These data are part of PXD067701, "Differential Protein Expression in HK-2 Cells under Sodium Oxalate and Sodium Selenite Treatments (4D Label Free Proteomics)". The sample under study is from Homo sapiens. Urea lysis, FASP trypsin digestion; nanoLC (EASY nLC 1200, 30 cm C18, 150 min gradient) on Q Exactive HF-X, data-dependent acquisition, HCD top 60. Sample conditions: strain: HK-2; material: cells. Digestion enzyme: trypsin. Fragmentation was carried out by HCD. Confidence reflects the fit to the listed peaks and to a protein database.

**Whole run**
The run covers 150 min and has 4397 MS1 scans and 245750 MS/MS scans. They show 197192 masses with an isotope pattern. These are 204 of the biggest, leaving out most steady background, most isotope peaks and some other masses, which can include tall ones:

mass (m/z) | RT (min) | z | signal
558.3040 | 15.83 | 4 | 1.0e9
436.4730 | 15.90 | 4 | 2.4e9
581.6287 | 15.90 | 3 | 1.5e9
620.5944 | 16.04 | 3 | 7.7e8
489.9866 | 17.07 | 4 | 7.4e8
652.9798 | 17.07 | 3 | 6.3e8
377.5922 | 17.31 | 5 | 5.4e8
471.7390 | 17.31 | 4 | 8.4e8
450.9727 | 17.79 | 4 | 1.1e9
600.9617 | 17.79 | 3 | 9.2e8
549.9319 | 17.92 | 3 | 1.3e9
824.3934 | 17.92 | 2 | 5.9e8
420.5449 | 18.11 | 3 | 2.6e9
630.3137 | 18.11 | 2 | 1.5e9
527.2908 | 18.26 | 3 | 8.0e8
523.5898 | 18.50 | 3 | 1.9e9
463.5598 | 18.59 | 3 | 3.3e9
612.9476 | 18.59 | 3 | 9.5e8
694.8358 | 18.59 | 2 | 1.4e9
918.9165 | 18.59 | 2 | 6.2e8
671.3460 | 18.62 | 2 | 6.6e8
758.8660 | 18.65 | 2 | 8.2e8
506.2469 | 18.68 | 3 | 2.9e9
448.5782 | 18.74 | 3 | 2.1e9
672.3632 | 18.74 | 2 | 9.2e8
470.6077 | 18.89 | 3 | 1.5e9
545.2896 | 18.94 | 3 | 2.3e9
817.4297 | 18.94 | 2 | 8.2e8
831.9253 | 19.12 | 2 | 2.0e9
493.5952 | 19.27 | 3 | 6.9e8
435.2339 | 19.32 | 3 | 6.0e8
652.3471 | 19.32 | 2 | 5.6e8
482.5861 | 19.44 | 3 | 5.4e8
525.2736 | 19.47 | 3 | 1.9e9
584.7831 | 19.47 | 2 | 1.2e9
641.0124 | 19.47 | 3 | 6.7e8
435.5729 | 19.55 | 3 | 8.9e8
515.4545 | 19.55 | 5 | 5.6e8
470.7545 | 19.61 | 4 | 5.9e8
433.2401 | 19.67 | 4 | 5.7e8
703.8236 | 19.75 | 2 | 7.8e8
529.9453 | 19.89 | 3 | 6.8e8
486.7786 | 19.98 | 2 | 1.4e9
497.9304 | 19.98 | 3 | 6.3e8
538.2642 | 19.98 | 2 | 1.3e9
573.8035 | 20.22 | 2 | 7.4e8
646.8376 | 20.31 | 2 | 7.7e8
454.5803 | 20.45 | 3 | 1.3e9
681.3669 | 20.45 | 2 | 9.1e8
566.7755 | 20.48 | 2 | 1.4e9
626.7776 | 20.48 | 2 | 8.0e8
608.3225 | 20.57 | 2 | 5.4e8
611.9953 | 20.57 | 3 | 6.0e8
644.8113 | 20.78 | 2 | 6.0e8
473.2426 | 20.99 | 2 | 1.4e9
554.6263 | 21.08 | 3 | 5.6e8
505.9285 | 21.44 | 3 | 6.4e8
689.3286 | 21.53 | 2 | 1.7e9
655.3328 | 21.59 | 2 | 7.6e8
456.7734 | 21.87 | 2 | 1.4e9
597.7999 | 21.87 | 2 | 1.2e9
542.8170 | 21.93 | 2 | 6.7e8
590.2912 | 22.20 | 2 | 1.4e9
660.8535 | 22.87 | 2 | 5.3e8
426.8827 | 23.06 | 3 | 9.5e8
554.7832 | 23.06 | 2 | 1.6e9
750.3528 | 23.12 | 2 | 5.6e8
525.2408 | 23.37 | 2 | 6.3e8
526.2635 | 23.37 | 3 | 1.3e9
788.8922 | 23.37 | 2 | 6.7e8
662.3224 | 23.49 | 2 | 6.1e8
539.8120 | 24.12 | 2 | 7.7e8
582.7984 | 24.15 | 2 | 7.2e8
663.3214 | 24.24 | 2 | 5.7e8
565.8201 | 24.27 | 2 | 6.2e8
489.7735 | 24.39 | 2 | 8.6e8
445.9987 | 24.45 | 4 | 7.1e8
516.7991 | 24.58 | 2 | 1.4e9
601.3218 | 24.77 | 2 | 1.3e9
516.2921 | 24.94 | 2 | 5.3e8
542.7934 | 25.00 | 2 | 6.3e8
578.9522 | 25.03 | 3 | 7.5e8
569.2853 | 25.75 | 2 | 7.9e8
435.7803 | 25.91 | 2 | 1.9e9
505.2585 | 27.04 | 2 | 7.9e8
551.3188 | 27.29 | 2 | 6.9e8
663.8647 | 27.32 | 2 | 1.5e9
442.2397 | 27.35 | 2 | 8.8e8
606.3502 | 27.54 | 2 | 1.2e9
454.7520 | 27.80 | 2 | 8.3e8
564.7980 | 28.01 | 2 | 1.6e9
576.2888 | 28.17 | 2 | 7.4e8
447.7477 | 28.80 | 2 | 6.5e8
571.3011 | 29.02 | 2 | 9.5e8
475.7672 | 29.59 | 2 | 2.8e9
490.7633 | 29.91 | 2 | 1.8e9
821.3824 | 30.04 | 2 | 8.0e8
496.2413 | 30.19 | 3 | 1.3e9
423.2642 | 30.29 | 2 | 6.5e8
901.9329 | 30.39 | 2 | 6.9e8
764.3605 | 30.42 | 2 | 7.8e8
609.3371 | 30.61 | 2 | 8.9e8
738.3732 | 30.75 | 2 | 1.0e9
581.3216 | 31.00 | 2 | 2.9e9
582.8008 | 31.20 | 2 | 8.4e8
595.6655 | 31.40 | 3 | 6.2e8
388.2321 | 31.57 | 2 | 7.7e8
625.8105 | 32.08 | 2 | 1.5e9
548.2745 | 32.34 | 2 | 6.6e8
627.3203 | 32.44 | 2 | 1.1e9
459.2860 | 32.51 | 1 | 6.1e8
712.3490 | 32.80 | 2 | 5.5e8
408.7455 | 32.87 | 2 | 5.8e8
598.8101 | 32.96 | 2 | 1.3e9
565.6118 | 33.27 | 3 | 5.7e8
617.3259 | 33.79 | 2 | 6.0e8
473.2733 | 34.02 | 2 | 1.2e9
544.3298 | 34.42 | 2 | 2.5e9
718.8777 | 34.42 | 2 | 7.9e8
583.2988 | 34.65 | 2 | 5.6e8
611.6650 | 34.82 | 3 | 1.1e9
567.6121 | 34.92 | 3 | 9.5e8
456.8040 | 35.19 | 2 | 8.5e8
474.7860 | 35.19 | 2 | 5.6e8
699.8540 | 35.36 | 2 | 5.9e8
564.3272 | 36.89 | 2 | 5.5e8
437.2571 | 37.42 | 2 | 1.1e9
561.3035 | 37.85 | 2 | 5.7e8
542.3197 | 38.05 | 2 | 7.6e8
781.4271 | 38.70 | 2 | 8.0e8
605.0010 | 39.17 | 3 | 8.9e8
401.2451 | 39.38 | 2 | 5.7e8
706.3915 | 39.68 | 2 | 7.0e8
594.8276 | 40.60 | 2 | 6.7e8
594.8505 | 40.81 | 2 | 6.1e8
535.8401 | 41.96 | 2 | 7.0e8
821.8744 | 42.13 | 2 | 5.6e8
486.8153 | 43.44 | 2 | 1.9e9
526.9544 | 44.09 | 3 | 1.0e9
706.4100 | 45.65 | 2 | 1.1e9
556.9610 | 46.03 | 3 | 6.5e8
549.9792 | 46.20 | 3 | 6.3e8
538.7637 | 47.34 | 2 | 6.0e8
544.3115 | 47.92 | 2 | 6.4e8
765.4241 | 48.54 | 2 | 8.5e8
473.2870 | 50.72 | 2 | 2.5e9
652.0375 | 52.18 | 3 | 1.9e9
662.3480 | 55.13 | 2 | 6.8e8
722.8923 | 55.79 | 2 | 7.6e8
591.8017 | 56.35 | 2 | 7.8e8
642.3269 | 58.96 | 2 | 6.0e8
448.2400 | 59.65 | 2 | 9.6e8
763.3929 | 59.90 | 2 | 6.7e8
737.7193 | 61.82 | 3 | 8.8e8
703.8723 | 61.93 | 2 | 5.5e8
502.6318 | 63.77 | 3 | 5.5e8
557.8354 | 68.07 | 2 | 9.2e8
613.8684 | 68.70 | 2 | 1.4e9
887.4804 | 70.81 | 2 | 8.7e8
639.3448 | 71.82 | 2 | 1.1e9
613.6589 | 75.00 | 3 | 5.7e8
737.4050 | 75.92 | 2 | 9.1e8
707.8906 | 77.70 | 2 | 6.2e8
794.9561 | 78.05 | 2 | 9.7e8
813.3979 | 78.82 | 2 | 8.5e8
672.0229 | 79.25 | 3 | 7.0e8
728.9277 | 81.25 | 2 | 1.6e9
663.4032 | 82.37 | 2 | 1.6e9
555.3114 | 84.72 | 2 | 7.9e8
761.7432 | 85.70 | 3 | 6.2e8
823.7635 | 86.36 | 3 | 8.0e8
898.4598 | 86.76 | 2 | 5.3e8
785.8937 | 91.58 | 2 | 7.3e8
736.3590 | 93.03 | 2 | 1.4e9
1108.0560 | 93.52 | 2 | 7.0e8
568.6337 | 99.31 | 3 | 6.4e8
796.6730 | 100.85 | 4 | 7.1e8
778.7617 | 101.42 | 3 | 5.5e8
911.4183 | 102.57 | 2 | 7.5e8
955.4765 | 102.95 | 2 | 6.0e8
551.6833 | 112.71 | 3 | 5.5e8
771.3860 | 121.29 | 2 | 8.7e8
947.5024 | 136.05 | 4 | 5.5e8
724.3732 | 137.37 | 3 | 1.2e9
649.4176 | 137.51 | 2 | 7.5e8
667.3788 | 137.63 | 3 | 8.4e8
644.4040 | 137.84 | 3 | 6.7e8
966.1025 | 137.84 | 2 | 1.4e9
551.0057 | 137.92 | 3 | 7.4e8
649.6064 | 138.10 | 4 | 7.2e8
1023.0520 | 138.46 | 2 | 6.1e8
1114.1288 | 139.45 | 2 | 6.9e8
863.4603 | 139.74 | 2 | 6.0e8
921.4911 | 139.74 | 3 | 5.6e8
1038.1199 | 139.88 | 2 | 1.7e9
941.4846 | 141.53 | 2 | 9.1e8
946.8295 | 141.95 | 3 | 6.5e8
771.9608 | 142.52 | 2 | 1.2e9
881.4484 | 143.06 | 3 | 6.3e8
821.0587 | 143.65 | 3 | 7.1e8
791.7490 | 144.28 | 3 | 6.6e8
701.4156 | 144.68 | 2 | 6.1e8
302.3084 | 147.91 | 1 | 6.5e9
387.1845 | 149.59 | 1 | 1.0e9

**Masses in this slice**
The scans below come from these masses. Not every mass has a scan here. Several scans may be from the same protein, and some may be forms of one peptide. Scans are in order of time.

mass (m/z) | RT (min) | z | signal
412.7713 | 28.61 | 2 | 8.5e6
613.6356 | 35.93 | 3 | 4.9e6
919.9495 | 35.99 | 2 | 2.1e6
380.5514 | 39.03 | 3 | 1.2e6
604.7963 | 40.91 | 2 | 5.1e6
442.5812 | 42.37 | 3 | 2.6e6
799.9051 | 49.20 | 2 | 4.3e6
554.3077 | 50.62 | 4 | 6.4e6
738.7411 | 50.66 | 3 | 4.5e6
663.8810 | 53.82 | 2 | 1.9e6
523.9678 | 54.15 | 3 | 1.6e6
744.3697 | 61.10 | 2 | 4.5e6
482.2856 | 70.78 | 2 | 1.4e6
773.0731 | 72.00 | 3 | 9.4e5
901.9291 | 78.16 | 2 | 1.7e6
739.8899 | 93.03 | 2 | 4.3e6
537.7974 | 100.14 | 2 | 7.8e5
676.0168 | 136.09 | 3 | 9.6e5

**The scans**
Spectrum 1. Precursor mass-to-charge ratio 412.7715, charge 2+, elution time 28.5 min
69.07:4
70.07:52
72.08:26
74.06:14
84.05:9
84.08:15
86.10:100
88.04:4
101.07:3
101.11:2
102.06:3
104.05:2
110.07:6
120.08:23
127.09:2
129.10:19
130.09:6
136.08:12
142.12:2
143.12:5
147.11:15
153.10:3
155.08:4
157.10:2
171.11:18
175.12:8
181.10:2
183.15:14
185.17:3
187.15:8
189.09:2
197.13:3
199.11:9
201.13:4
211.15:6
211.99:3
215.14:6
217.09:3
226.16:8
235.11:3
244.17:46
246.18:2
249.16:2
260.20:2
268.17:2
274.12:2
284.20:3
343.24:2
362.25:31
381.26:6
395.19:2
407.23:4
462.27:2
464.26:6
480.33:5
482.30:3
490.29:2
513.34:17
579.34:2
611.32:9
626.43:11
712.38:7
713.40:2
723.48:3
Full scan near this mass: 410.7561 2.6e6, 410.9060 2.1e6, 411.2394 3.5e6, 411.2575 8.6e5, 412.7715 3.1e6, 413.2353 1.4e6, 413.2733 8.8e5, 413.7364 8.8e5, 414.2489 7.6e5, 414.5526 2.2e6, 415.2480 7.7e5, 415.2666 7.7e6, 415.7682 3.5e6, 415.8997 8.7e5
Fragment annotation: y1 +K at 147.11; y2 +P at 244.17; y3 +V at 343.24; y5 +GL at 513.34; y6 +I at 626.43; y7 +P at 723.48; y7++ at 362.25; b2 +TP at 199.11; b5 +IGL at 482.30; y1-H2O at 129.10; y1-NH3 at 130.09; y2-H2O at 226.16; b2-H2O at 181.10; a1 at 74.06; a2 at 171.11; a3 at 284.20; int. PI-CO at 183.15; int. VP at 197.13; int. PI at 211.15; int. PIG at 268.17; int. PIGL at 381.26; int. PIGLV at 480.33; imm. P at 70.07; imm. V at 72.08; imm. K-NH3 at 84.08; imm. L/I at 86.10; imm. K at 101.11
Top candidate: TPIGLVPK (0.99)
Protein: Phosphoenolpyruvate carboxykinase [GTP], mitochondrial (PCK2, Q16822)

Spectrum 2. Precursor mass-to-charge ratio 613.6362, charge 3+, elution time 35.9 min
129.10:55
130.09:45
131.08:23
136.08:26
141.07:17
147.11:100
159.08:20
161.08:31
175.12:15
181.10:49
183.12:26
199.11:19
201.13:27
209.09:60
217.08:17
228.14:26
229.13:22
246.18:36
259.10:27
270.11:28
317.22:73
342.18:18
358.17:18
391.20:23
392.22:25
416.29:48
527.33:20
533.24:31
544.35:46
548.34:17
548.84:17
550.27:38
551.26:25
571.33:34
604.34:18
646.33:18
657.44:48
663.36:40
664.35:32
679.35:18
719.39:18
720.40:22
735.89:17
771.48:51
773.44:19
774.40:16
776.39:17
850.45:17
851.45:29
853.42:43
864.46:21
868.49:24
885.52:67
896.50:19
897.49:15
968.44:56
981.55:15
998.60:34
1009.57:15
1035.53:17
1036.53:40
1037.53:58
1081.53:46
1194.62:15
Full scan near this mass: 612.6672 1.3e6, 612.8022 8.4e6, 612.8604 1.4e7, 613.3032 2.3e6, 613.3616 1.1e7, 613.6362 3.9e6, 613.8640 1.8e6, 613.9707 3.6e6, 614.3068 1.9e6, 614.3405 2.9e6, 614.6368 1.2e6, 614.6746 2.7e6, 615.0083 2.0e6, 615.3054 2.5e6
Fragment annotation: y1 +K at 147.11; y8 at 968.44; y9 +L at 1081.53; y13++ at 776.39; b2 +AS at 159.08; y1-H2O at 129.10; y1-NH3 at 130.09; b2-H2O at 141.07; b3-H2O at 270.11; a2 at 131.08; imm. Y at 136.08
Top candidate: ASEVEEILDGNDEKYK (0.90)
Protein: SWI/SNF-related matrix-associated actin-dependent regulator of chromatin subfamily B member 1 (SMARCB1, Q12824)

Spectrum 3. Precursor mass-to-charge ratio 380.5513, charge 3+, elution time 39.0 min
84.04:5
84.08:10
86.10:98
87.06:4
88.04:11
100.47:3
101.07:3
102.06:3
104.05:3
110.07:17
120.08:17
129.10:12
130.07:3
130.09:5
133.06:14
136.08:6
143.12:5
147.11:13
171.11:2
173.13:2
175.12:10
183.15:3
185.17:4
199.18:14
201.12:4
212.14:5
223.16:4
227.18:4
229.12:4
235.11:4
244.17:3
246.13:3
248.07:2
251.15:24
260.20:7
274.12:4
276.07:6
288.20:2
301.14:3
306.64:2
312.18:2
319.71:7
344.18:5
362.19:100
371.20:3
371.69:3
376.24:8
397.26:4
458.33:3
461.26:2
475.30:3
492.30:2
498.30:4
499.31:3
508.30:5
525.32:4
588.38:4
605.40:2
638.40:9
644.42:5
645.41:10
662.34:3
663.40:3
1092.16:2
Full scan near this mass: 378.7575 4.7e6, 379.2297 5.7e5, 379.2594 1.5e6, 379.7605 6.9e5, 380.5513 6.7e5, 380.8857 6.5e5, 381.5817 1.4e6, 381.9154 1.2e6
Fragment annotation: y1 +K at 147.11; y2 +L at 260.20; y3 +H at 397.26; y4 +Q at 525.32; y5 +L at 638.40; y5++ at 319.71; y6++ +L at 376.24; b2 +DC[+57.0215] at 276.07; y1-H2O at 129.10; y1-NH3 at 130.09; y4-NH3 at 508.30; a1 at 88.04; a2 at 248.07; int. LLQH at 492.30; imm. Q-NH3 at 84.04; imm. K-NH3 at 84.08; imm. L/I at 86.10; imm. Q at 101.07; imm. H at 110.07
Top candidate: DC[+57.0215]LLLQHLK (0.98)
Protein: Actin-related protein 8 (ACTR8, Q9H981)

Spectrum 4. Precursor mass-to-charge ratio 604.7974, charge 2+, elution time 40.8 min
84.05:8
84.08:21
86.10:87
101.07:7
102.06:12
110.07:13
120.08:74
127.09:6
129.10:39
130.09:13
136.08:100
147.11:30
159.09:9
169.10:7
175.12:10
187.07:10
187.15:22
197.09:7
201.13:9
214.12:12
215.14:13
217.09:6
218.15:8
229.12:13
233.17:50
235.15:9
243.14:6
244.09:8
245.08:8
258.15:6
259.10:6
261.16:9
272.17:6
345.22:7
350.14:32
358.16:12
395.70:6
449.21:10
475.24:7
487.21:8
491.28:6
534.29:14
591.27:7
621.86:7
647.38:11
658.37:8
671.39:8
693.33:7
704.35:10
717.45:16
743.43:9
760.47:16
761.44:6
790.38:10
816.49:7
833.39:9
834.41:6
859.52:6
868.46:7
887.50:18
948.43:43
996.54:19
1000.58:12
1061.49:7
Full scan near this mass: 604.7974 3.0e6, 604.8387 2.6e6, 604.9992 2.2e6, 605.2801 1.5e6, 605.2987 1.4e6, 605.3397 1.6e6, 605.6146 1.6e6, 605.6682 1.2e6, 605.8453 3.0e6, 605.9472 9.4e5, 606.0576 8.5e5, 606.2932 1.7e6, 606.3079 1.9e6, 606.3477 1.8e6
Fragment annotation: y1 +K at 147.11; y2 +A at 218.15; y5 +EDE at 591.27; y6 +L at 704.35; y7 +E at 833.39; y8 +D at 948.43; y9 +L at 1061.49; b2 +FL at 261.16; y1-H2O at 129.10; y1-NH3 at 130.09; y2-NH3 at 201.13; b4-H2O at 487.21; a2 at 233.17; int. LDE at 358.16; imm. E-H2O at 84.05; imm. K-NH3 at 84.08; imm. L/I at 86.10; imm. E at 102.06; imm. F at 120.08
Top candidate: FLDELEDEAK (0.99)
Protein: Cytochrome c oxidase assembly factor 3 homolog, mitochondrial (COA3, Q9Y2R0)

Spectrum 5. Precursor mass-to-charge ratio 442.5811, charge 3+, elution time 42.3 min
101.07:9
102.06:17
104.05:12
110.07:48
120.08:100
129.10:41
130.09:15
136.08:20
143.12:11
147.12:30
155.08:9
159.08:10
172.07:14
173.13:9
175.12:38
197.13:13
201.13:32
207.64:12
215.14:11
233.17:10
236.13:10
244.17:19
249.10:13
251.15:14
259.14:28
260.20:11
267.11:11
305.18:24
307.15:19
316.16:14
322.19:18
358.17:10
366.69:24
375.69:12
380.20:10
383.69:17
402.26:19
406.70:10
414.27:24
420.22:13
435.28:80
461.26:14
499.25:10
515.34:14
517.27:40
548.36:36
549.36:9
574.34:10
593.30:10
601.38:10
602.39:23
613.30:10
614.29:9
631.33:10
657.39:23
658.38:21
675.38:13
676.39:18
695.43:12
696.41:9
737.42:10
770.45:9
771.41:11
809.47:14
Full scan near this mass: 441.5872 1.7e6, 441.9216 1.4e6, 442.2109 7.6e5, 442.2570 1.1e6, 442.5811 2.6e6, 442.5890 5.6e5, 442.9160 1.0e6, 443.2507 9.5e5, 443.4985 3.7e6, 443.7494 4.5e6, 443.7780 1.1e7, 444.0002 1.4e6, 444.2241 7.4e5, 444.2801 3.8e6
Fragment annotation: y1 +R at 175.12; y2 +F at 322.19; y3 +L at 435.28; y4 +I at 548.36; y5 +F at 695.43; y6 +N at 809.47; b2 +EH at 267.11; b3 +L at 380.20; b5++ +HN at 316.16; b2-H2O at 249.10; b4-H2O at 499.25; b5-H2O at 613.30; b5-H2O++ at 307.15; a1 at 102.06; imm. H at 110.07; imm. F at 120.08
Top candidate: EHLHNFILFR (0.99)
Protein: ATP-binding cassette sub-family D member 3 (ABCD3, P28288)

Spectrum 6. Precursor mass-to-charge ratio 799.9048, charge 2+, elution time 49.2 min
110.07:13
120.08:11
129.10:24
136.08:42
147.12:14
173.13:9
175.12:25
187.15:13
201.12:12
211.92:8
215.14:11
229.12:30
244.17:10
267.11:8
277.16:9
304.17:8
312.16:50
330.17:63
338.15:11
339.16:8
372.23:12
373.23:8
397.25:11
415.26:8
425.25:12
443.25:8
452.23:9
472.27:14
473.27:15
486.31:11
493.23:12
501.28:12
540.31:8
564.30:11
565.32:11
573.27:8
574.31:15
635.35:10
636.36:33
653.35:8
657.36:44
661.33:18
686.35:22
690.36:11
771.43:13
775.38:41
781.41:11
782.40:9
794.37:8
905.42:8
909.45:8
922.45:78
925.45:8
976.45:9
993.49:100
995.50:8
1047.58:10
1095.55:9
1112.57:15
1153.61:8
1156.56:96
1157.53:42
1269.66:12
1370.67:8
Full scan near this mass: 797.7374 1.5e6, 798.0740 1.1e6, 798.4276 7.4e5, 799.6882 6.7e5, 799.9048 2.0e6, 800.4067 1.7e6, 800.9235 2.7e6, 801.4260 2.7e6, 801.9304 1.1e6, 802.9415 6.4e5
Fragment annotation: y1 +R at 175.12; y2 +E at 304.17; y5 +GNV at 574.31; y6 +S at 661.33; y7 +N at 775.38; y8 +F at 922.45; y9 +A at 993.49; y10 +Y at 1156.56; y11 +L at 1269.66; y12 +T at 1370.67; b2 +ID at 229.12; b3 +T at 330.17; b4 +L at 443.25; y8-NH3 at 905.42; y9-NH3 at 976.45; b3-H2O at 312.16; b4-H2O at 425.25; a2 at 201.12; a4 at 415.26; int. TL-CO at 187.15; int. TL at 215.14; int. LY at 277.16; int. DTLY at 493.23; imm. F at 120.08; imm. Y at 136.08
Top candidate: IDTLYAFNSGNVER (0.99)
Protein: 26S proteasome non-ATPase regulatory subunit 13 (PSMD13, Q9UNM6)

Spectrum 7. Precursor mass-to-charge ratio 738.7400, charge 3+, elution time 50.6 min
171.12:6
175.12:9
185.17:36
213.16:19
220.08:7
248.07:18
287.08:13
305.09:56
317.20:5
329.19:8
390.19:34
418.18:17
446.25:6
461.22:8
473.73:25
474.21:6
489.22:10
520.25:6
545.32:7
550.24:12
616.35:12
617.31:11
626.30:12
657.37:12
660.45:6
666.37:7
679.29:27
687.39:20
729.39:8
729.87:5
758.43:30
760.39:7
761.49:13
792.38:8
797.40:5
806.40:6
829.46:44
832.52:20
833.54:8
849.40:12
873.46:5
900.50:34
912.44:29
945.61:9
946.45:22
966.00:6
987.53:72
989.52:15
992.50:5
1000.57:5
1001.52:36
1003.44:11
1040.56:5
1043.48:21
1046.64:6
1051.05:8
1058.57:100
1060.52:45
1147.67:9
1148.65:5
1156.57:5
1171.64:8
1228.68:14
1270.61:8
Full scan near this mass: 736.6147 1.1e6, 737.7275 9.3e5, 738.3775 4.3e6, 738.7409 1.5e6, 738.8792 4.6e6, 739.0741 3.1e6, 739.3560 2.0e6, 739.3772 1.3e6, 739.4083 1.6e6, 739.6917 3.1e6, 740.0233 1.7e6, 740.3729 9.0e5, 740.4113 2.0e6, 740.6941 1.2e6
Fragment annotation: y7 at 761.49; y8 +A at 832.52; y9 +L at 945.61; y10 +T at 1046.64; y11 +T at 1147.67; y18++ at 966.00; y19++ +A at 1001.52; y20++ +V at 1051.05; b2 +IV at 213.16; y19-H2O++ at 992.50; b12-H2O++ at 626.30; b18-H2O++ at 912.44; a2 at 185.17
Top candidate: IVASSHDHGYTTLATSVTLLK (0.90)
Protein: a variant or close relative of SWI/SNF-related matrix-associated actin-dependent regulator of chromatin subfamily B member 1 (SMARCB1, Q12824)
Probable second peptide in the scan: TAIHTAAMDMLGGPGIESQC[+57.0215]R (3+, m/z 739.36): y1 at 175.12; y4 at 550.24; b7 at 666.37; y5 at 679.29; y6 at 792.38; b8 at 797.40; y7 at 849.40; y8 at 946.45

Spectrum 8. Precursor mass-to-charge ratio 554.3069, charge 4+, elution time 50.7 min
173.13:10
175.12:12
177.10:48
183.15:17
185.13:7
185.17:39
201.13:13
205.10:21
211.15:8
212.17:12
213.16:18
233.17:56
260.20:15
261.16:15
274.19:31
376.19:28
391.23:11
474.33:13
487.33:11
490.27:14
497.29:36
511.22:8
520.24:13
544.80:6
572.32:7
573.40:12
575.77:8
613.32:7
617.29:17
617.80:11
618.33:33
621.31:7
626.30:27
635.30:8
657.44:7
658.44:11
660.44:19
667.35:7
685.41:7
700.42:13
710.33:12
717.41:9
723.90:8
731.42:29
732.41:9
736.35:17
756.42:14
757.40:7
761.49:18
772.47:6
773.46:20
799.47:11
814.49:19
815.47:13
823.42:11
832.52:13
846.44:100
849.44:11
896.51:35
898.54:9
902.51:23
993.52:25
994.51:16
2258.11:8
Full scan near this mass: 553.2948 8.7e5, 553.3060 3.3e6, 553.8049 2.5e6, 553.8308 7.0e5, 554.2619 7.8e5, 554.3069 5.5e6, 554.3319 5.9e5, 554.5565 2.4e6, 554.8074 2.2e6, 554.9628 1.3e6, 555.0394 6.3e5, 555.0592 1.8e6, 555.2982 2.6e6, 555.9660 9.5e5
The same neutral mass as scan 7, in a different charge state and at about the same time. The peaks in common include that scan's b2, y7 and y8.
Fragment annotation: y2 +LK at 260.20; y4 +TL at 474.33; y5 +V at 573.40; y6 +S at 660.44; y7 +T at 761.49; y8 +A at 832.52; b2 +IV at 213.16; b7 at 710.33; b12++ at 635.30; y8-H2O at 814.49; y8-NH3 at 815.47; b11-H2O++ at 575.77; b12-H2O++ at 626.30; a2 at 185.17
Top candidate: IVASSHDHGYTTLATSVTLLK (0.90)
Protein: a variant or close relative of SWI/SNF-related matrix-associated actin-dependent regulator of chromatin subfamily B member 1 (SMARCB1, Q12824)

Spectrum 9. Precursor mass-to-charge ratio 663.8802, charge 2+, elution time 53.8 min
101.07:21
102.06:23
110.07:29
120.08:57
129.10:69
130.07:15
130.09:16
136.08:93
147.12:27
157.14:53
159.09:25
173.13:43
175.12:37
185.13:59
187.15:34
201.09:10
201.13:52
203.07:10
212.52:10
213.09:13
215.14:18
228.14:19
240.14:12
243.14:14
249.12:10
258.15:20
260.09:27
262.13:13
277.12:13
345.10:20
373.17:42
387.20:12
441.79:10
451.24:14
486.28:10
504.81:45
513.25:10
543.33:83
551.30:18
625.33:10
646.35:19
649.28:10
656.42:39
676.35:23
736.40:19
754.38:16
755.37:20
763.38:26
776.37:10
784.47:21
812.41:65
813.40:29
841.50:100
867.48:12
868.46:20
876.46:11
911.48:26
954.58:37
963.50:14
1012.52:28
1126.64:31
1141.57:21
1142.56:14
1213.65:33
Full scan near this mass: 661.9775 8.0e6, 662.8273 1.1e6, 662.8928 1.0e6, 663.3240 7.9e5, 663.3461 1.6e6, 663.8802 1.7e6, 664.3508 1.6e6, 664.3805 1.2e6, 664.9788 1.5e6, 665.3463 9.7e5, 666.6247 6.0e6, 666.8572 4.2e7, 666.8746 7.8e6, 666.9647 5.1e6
Fragment annotation: y1 +R at 175.12; y5 at 543.33; y6 +L at 656.42; y7 +Q at 784.47; y8 +G at 841.50; y9 +L at 954.58; y11 +GD at 1126.64; y12 +S at 1213.65; b2 +LS at 201.13; b4 +GD at 373.17; b3-H2O at 240.14; a2 at 173.13; int. SGD at 260.09; imm. Q at 101.07
Top candidate: LSGDLGQLPTGIR (0.99)
Protein: Phosphoenolpyruvate carboxykinase [GTP], mitochondrial (PCK2, Q16822)

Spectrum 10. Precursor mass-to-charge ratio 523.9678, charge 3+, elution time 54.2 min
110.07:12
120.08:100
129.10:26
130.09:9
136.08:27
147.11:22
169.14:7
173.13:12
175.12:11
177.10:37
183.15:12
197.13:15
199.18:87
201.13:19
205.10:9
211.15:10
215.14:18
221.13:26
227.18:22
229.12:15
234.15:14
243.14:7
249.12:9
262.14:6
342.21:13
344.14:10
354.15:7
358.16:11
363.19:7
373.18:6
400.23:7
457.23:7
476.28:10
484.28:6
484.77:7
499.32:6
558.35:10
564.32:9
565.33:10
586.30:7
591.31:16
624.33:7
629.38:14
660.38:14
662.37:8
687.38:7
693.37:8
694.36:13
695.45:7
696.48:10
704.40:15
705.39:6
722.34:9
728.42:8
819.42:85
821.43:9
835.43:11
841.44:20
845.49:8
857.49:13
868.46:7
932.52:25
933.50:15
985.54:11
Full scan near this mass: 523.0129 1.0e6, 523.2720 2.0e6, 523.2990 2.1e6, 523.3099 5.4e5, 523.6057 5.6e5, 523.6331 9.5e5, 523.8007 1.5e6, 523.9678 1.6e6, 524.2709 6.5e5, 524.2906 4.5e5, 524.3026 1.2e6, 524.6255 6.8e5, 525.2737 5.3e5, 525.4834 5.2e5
Fragment annotation: y1 +R at 175.12; y6 at 687.38; y8 +GL at 857.49; y9 +Q at 985.54; b2 +LE at 243.14; b3 +D at 358.16; y9-H2O++ at 484.28; y9-NH3++ at 484.77; a2 at 215.14
Top candidate: LEDLIQGLTGEKPR at M+1 (0.65)
Protein: Plasmanylethanolamine desaturase 1 (PEDS1, A5PLL7), if the peptide is right

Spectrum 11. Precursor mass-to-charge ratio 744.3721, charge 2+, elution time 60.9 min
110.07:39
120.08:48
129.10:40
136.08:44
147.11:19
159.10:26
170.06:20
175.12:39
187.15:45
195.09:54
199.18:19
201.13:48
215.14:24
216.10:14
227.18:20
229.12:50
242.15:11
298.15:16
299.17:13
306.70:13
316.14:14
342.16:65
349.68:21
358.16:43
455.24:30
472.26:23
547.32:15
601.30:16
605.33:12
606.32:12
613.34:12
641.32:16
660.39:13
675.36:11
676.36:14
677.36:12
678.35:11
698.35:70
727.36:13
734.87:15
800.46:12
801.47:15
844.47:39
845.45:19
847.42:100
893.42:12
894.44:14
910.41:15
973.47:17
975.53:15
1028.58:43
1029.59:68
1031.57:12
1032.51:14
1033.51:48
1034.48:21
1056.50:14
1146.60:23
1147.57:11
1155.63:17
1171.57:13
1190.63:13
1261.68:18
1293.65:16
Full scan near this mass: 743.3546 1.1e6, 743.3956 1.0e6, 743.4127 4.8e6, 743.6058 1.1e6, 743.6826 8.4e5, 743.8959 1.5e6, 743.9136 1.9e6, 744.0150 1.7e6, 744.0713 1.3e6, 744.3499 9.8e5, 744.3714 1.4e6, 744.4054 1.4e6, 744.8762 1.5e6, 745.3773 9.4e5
Fragment annotation: y1 +R at 175.12; y8 at 847.42; y11 +FLW at 1293.65; b2 +GH at 195.09; b3 +F at 342.16; b4 +L at 455.24; b5 +W at 641.32; imm. H at 110.07; imm. F at 120.08; imm. W at 159.10
Top candidate: GHFLWPGFGENAR (0.75)
Protein: Phosphoenolpyruvate carboxykinase [GTP], mitochondrial (PCK2, Q16822), if the peptide is right

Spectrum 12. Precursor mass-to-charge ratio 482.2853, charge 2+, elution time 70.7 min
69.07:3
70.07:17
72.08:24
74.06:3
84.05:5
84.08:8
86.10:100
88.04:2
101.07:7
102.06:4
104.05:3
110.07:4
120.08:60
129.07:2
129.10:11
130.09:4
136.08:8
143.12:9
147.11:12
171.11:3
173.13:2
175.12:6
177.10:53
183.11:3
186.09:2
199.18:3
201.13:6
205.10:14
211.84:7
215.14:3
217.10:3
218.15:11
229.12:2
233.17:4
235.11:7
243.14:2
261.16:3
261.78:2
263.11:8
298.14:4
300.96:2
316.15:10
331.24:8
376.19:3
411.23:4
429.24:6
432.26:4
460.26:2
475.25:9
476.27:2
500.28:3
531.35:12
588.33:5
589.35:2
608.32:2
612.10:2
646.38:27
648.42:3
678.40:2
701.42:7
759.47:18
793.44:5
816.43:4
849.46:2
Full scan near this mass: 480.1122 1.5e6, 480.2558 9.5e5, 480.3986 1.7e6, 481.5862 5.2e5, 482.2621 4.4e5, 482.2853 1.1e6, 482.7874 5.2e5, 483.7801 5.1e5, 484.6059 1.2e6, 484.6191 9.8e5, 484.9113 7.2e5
Fragment annotation: y1 +K at 147.11; y2 +A at 218.15; y3 +I at 331.24; y5 +SI at 531.35; y6 +D at 646.38; y7 +I at 759.47; b2 +GF at 205.10; y1-H2O at 129.10; y1-NH3 at 130.09; y2-NH3 at 201.13; a2 at 177.10; int. FI-CO at 233.17; int. FI at 261.16; int. IDS-H2O at 298.14; int. IDS at 316.15; int. FID at 376.19; int. IDSI at 429.24; imm. K-NH3 at 84.08; imm. L/I at 86.10; imm. D at 88.04; imm. F at 120.08
Top candidate: GFIDSIIAK (0.99)
Protein: ATP-binding cassette sub-family D member 3 (ABCD3, P28288)

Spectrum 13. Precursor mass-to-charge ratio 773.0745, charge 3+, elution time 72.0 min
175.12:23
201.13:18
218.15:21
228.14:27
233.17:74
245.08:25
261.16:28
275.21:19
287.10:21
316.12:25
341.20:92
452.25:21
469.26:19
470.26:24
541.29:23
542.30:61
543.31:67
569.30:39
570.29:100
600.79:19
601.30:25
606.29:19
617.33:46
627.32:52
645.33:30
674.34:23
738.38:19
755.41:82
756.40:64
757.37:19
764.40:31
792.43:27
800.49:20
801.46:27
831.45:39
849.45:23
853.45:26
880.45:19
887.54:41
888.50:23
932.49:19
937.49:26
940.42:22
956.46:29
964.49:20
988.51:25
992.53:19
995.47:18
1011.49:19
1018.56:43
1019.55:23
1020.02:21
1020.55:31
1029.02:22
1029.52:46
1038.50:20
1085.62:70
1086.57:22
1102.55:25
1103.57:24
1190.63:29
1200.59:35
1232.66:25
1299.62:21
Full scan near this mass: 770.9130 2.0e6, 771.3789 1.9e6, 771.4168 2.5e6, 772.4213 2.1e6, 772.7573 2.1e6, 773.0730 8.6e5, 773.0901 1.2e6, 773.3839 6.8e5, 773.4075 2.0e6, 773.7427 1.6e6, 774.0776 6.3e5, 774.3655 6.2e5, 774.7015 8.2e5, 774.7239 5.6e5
Fragment annotation: y2 +KK at 275.21; y7 at 887.54; y8 +M at 1018.56; y10 +DV at 1232.66; y14++ at 849.45; y16++ +TE at 964.49; y17++ +E at 1029.02; y18++ +F at 1102.55; b2 +LF at 261.16; b10++ at 600.79; b11 +V at 1299.62; y17-H2O++ at 1020.02; b16-H2O++ at 956.46; a2 at 233.17; b10++ isotope at 601.30; y17++ isotope at 1029.52
Top candidate: LFETEHSQLDVMEQLELKK (0.99)
Protein: Negative elongation factor C/D (NELFCD, Q8IXH7)

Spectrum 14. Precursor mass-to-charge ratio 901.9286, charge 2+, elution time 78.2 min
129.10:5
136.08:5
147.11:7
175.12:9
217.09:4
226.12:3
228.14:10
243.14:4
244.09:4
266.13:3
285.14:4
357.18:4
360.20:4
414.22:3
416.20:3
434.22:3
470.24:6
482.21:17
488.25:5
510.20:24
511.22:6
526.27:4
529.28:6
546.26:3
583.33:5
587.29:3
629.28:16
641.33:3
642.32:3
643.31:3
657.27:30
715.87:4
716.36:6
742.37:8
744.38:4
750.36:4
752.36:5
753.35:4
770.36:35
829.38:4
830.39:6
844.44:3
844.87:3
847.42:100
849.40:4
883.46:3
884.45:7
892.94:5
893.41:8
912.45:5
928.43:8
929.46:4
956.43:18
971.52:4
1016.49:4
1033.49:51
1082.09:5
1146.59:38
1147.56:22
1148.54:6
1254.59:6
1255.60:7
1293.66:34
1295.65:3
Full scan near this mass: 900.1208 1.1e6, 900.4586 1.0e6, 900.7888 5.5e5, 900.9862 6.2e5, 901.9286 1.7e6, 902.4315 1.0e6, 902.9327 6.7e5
Fragment annotation: y1 +R at 175.12; y3 +NA at 360.20; y5 +GE at 546.26; y7 +GF at 750.36; y8 +P at 847.42; y9 +W at 1033.49; y10 +L at 1146.59; y11 +F at 1293.66; y12++ +H at 715.87; y13++ +G at 744.38; b5 at 510.20; b6 +F at 657.27; b7 +L at 770.36; b8 +W at 956.43; b11++ +PGF at 629.28; y8-H2O at 829.38; y8-NH3 at 830.39; a2 at 217.09; a5 at 482.21; a8 at 928.43; prec-NH3++ at 893.41; int. EN at 244.09
Top candidate: DEAGHFLWPGFGENAR (0.99)
Protein: Phosphoenolpyruvate carboxykinase [GTP], mitochondrial (PCK2, Q16822)

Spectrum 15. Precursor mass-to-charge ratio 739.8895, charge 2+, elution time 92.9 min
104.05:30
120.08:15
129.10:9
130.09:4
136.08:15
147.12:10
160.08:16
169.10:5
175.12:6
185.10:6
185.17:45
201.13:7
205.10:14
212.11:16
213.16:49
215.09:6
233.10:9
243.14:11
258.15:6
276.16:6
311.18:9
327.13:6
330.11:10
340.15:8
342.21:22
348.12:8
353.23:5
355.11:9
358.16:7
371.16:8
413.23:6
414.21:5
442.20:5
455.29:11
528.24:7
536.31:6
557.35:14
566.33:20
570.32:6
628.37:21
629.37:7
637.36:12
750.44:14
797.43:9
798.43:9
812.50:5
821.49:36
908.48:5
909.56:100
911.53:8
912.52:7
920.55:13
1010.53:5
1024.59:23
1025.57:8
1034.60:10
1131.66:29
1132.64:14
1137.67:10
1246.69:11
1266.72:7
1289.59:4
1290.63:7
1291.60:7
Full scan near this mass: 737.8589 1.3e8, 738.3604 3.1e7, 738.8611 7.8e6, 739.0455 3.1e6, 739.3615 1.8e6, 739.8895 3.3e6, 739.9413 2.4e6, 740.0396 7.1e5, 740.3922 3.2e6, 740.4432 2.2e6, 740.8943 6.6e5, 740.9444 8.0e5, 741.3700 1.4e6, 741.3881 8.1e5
Fragment annotation: y1 +K at 147.12; y2 +E at 276.16; y4 +FL at 536.31; y5 +T at 637.36; y6 +L at 750.44; y7 +A at 821.49; y8 +V at 920.55; y9 +N at 1034.60; y10 +P at 1131.66; y10++ at 566.33; y11 +D at 1246.69; b2 +MT at 233.10; b3 +D at 348.12; y1-H2O at 129.10; y1-NH3 at 130.09; y2-H2O at 258.15; b2-H2O at 215.09; b3-H2O at 330.11; a2 at 205.10; int. PNV at 311.18; imm. M at 104.05; imm. F at 120.08
Top candidate: MTDPNVALTFLEK (0.99)
Protein: 26S proteasome non-ATPase regulatory subunit 13 (PSMD13, Q9UNM6)

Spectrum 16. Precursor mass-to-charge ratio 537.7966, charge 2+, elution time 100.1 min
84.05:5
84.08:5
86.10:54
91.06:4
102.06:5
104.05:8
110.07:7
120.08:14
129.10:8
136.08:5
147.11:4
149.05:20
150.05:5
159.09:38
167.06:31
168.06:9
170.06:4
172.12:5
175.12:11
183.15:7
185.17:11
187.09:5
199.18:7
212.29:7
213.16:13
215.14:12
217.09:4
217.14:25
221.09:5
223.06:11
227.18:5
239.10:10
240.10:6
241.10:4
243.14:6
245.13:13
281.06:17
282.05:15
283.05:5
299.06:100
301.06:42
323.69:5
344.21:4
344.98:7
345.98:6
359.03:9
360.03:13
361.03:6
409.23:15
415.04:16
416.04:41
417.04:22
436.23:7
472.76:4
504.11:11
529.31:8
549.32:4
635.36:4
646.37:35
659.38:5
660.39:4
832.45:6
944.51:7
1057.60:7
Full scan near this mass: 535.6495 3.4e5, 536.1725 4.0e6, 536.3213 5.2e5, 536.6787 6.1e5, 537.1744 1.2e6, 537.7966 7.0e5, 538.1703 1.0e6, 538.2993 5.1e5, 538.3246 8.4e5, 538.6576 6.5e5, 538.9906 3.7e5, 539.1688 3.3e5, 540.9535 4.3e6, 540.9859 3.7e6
Fragment annotation: y1 +R at 175.12; y4 +FGG at 436.23; y5 +L at 549.32; y6 +P at 646.37; y6++ at 323.69; y7 +W at 832.45; b2 +EL at 243.14; a1 at 102.06; a2 at 215.14; imm. E-H2O at 84.05; imm. L/I at 86.10; imm. F at 120.08; imm. W at 159.09
Top candidate: ELWPLFGGR (0.70)
Protein: ATP-binding cassette sub-family D member 3 (ABCD3, P28288), if the peptide is right

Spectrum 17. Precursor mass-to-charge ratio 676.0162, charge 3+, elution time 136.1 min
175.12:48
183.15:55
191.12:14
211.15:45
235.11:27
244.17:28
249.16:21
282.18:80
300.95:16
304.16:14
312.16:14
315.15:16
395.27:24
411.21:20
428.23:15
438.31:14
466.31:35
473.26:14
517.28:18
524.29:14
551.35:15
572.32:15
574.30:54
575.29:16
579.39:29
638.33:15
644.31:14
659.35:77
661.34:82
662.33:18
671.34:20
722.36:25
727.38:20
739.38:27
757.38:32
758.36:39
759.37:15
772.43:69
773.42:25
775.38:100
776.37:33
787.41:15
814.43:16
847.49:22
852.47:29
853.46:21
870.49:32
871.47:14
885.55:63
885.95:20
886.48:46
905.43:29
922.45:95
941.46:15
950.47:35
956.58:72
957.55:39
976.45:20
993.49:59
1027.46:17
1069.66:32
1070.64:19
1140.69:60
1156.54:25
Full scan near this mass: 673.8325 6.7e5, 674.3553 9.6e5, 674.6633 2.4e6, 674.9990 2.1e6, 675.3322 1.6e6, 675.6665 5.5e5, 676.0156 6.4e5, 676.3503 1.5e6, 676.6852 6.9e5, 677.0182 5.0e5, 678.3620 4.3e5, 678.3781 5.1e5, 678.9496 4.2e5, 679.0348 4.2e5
Against scan 6, this peptide measures about 427.23 Da heavier. Shared peaks include that scan's y1, y2, y5, y6, y7, y8, y9 and y10. Shifted by that mass: that scan's b4 to 870.49 (b7 here).
Fragment annotation: y1 +R at 175.12; y2 +E at 304.16; y4 +NV at 517.28; y5 +G at 574.30; y6 +S at 661.34; y7 +N at 775.38; y8 +F at 922.45; y9 +A at 993.49; y10 +Y at 1156.54; b2 +QW at 315.15; b3 +L at 428.23; b7 at 870.49; y6-NH3 at 644.31; y7-NH3 at 758.36; y8-NH3 at 905.43; y9-NH3 at 976.45; b3-NH3 at 411.21; b4-NH3 at 524.29; b5-H2O at 638.33; b6-H2O at 739.38; b7-H2O at 852.47; b7-NH3 at 853.46
Top candidate: QWLIDTLYAFNSGNVER (0.99)
Protein: 26S proteasome non-ATPase regulatory subunit 13 (PSMD13, Q9UNM6)

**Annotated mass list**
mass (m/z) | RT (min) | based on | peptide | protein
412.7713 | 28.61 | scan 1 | TPIGLVPK | PCK2
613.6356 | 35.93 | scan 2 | ASEVEEILDGNDEKYK | SMARCB1
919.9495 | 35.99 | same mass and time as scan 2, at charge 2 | ASEVEEILDGNDEKYK | SMARCB1
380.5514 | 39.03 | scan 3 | DC[+57.0215]LLLQHLK | ACTR8
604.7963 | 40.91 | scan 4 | FLDELEDEAK | COA3
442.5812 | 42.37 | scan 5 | EHLHNFILFR | ABCD3
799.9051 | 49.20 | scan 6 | IDTLYAFNSGNVER | PSMD13
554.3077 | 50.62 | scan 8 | IVASSHDHGYTTLATSVTLLK | a variant or close relative of SMARCB1
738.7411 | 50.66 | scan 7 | IVASSHDHGYTTLATSVTLLK | a variant or close relative of SMARCB1
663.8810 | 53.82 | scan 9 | LSGDLGQLPTGIR | PCK2
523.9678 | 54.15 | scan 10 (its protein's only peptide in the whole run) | LEDLIQGLTGEKPR at M+1 (uncertain) | PEDS1, if the peptide is right (rests on one peptide)
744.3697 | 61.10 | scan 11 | GHFLWPGFGENAR (uncertain) | PCK2, if the peptide is right
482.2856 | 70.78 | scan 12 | GFIDSIIAK | ABCD3
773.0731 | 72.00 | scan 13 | LFETEHSQLDVMEQLELKK | NELFCD
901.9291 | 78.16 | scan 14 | DEAGHFLWPGFGENAR | PCK2
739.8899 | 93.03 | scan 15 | MTDPNVALTFLEK | PSMD13
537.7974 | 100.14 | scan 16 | ELWPLFGGR (uncertain) | ABCD3, if the peptide is right
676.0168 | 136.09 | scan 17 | QWLIDTLYAFNSGNVER | PSMD13

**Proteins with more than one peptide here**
- Scans 1, 9 and 14: 3 peptides of Phosphoenolpyruvate carboxykinase [GTP], mitochondrial (PCK2, Q16822). These scans cover residues 33-45, 538-553 and 571-578 of its 640 residues. Scan 11 may belong here too.
- Scans 2, 7 and 8: 2 peptides of SWI/SNF-related matrix-associated actin-dependent regulator of chromatin subfamily B member 1 (SMARCB1, Q12824) or of its close relatives.
- Scans 5 and 12: 2 peptides of ATP-binding cassette sub-family D member 3 (ABCD3, P28288). These scans cover residues 301-310 and 314-322 of its 659 residues. Scan 16 may belong here too.
- Scans 6, 15 and 17: 3 peptides of 26S proteasome non-ATPase regulatory subunit 13 (PSMD13, Q9UNM6). These scans cover residues 87-99 and 231-247 of its 376 residues.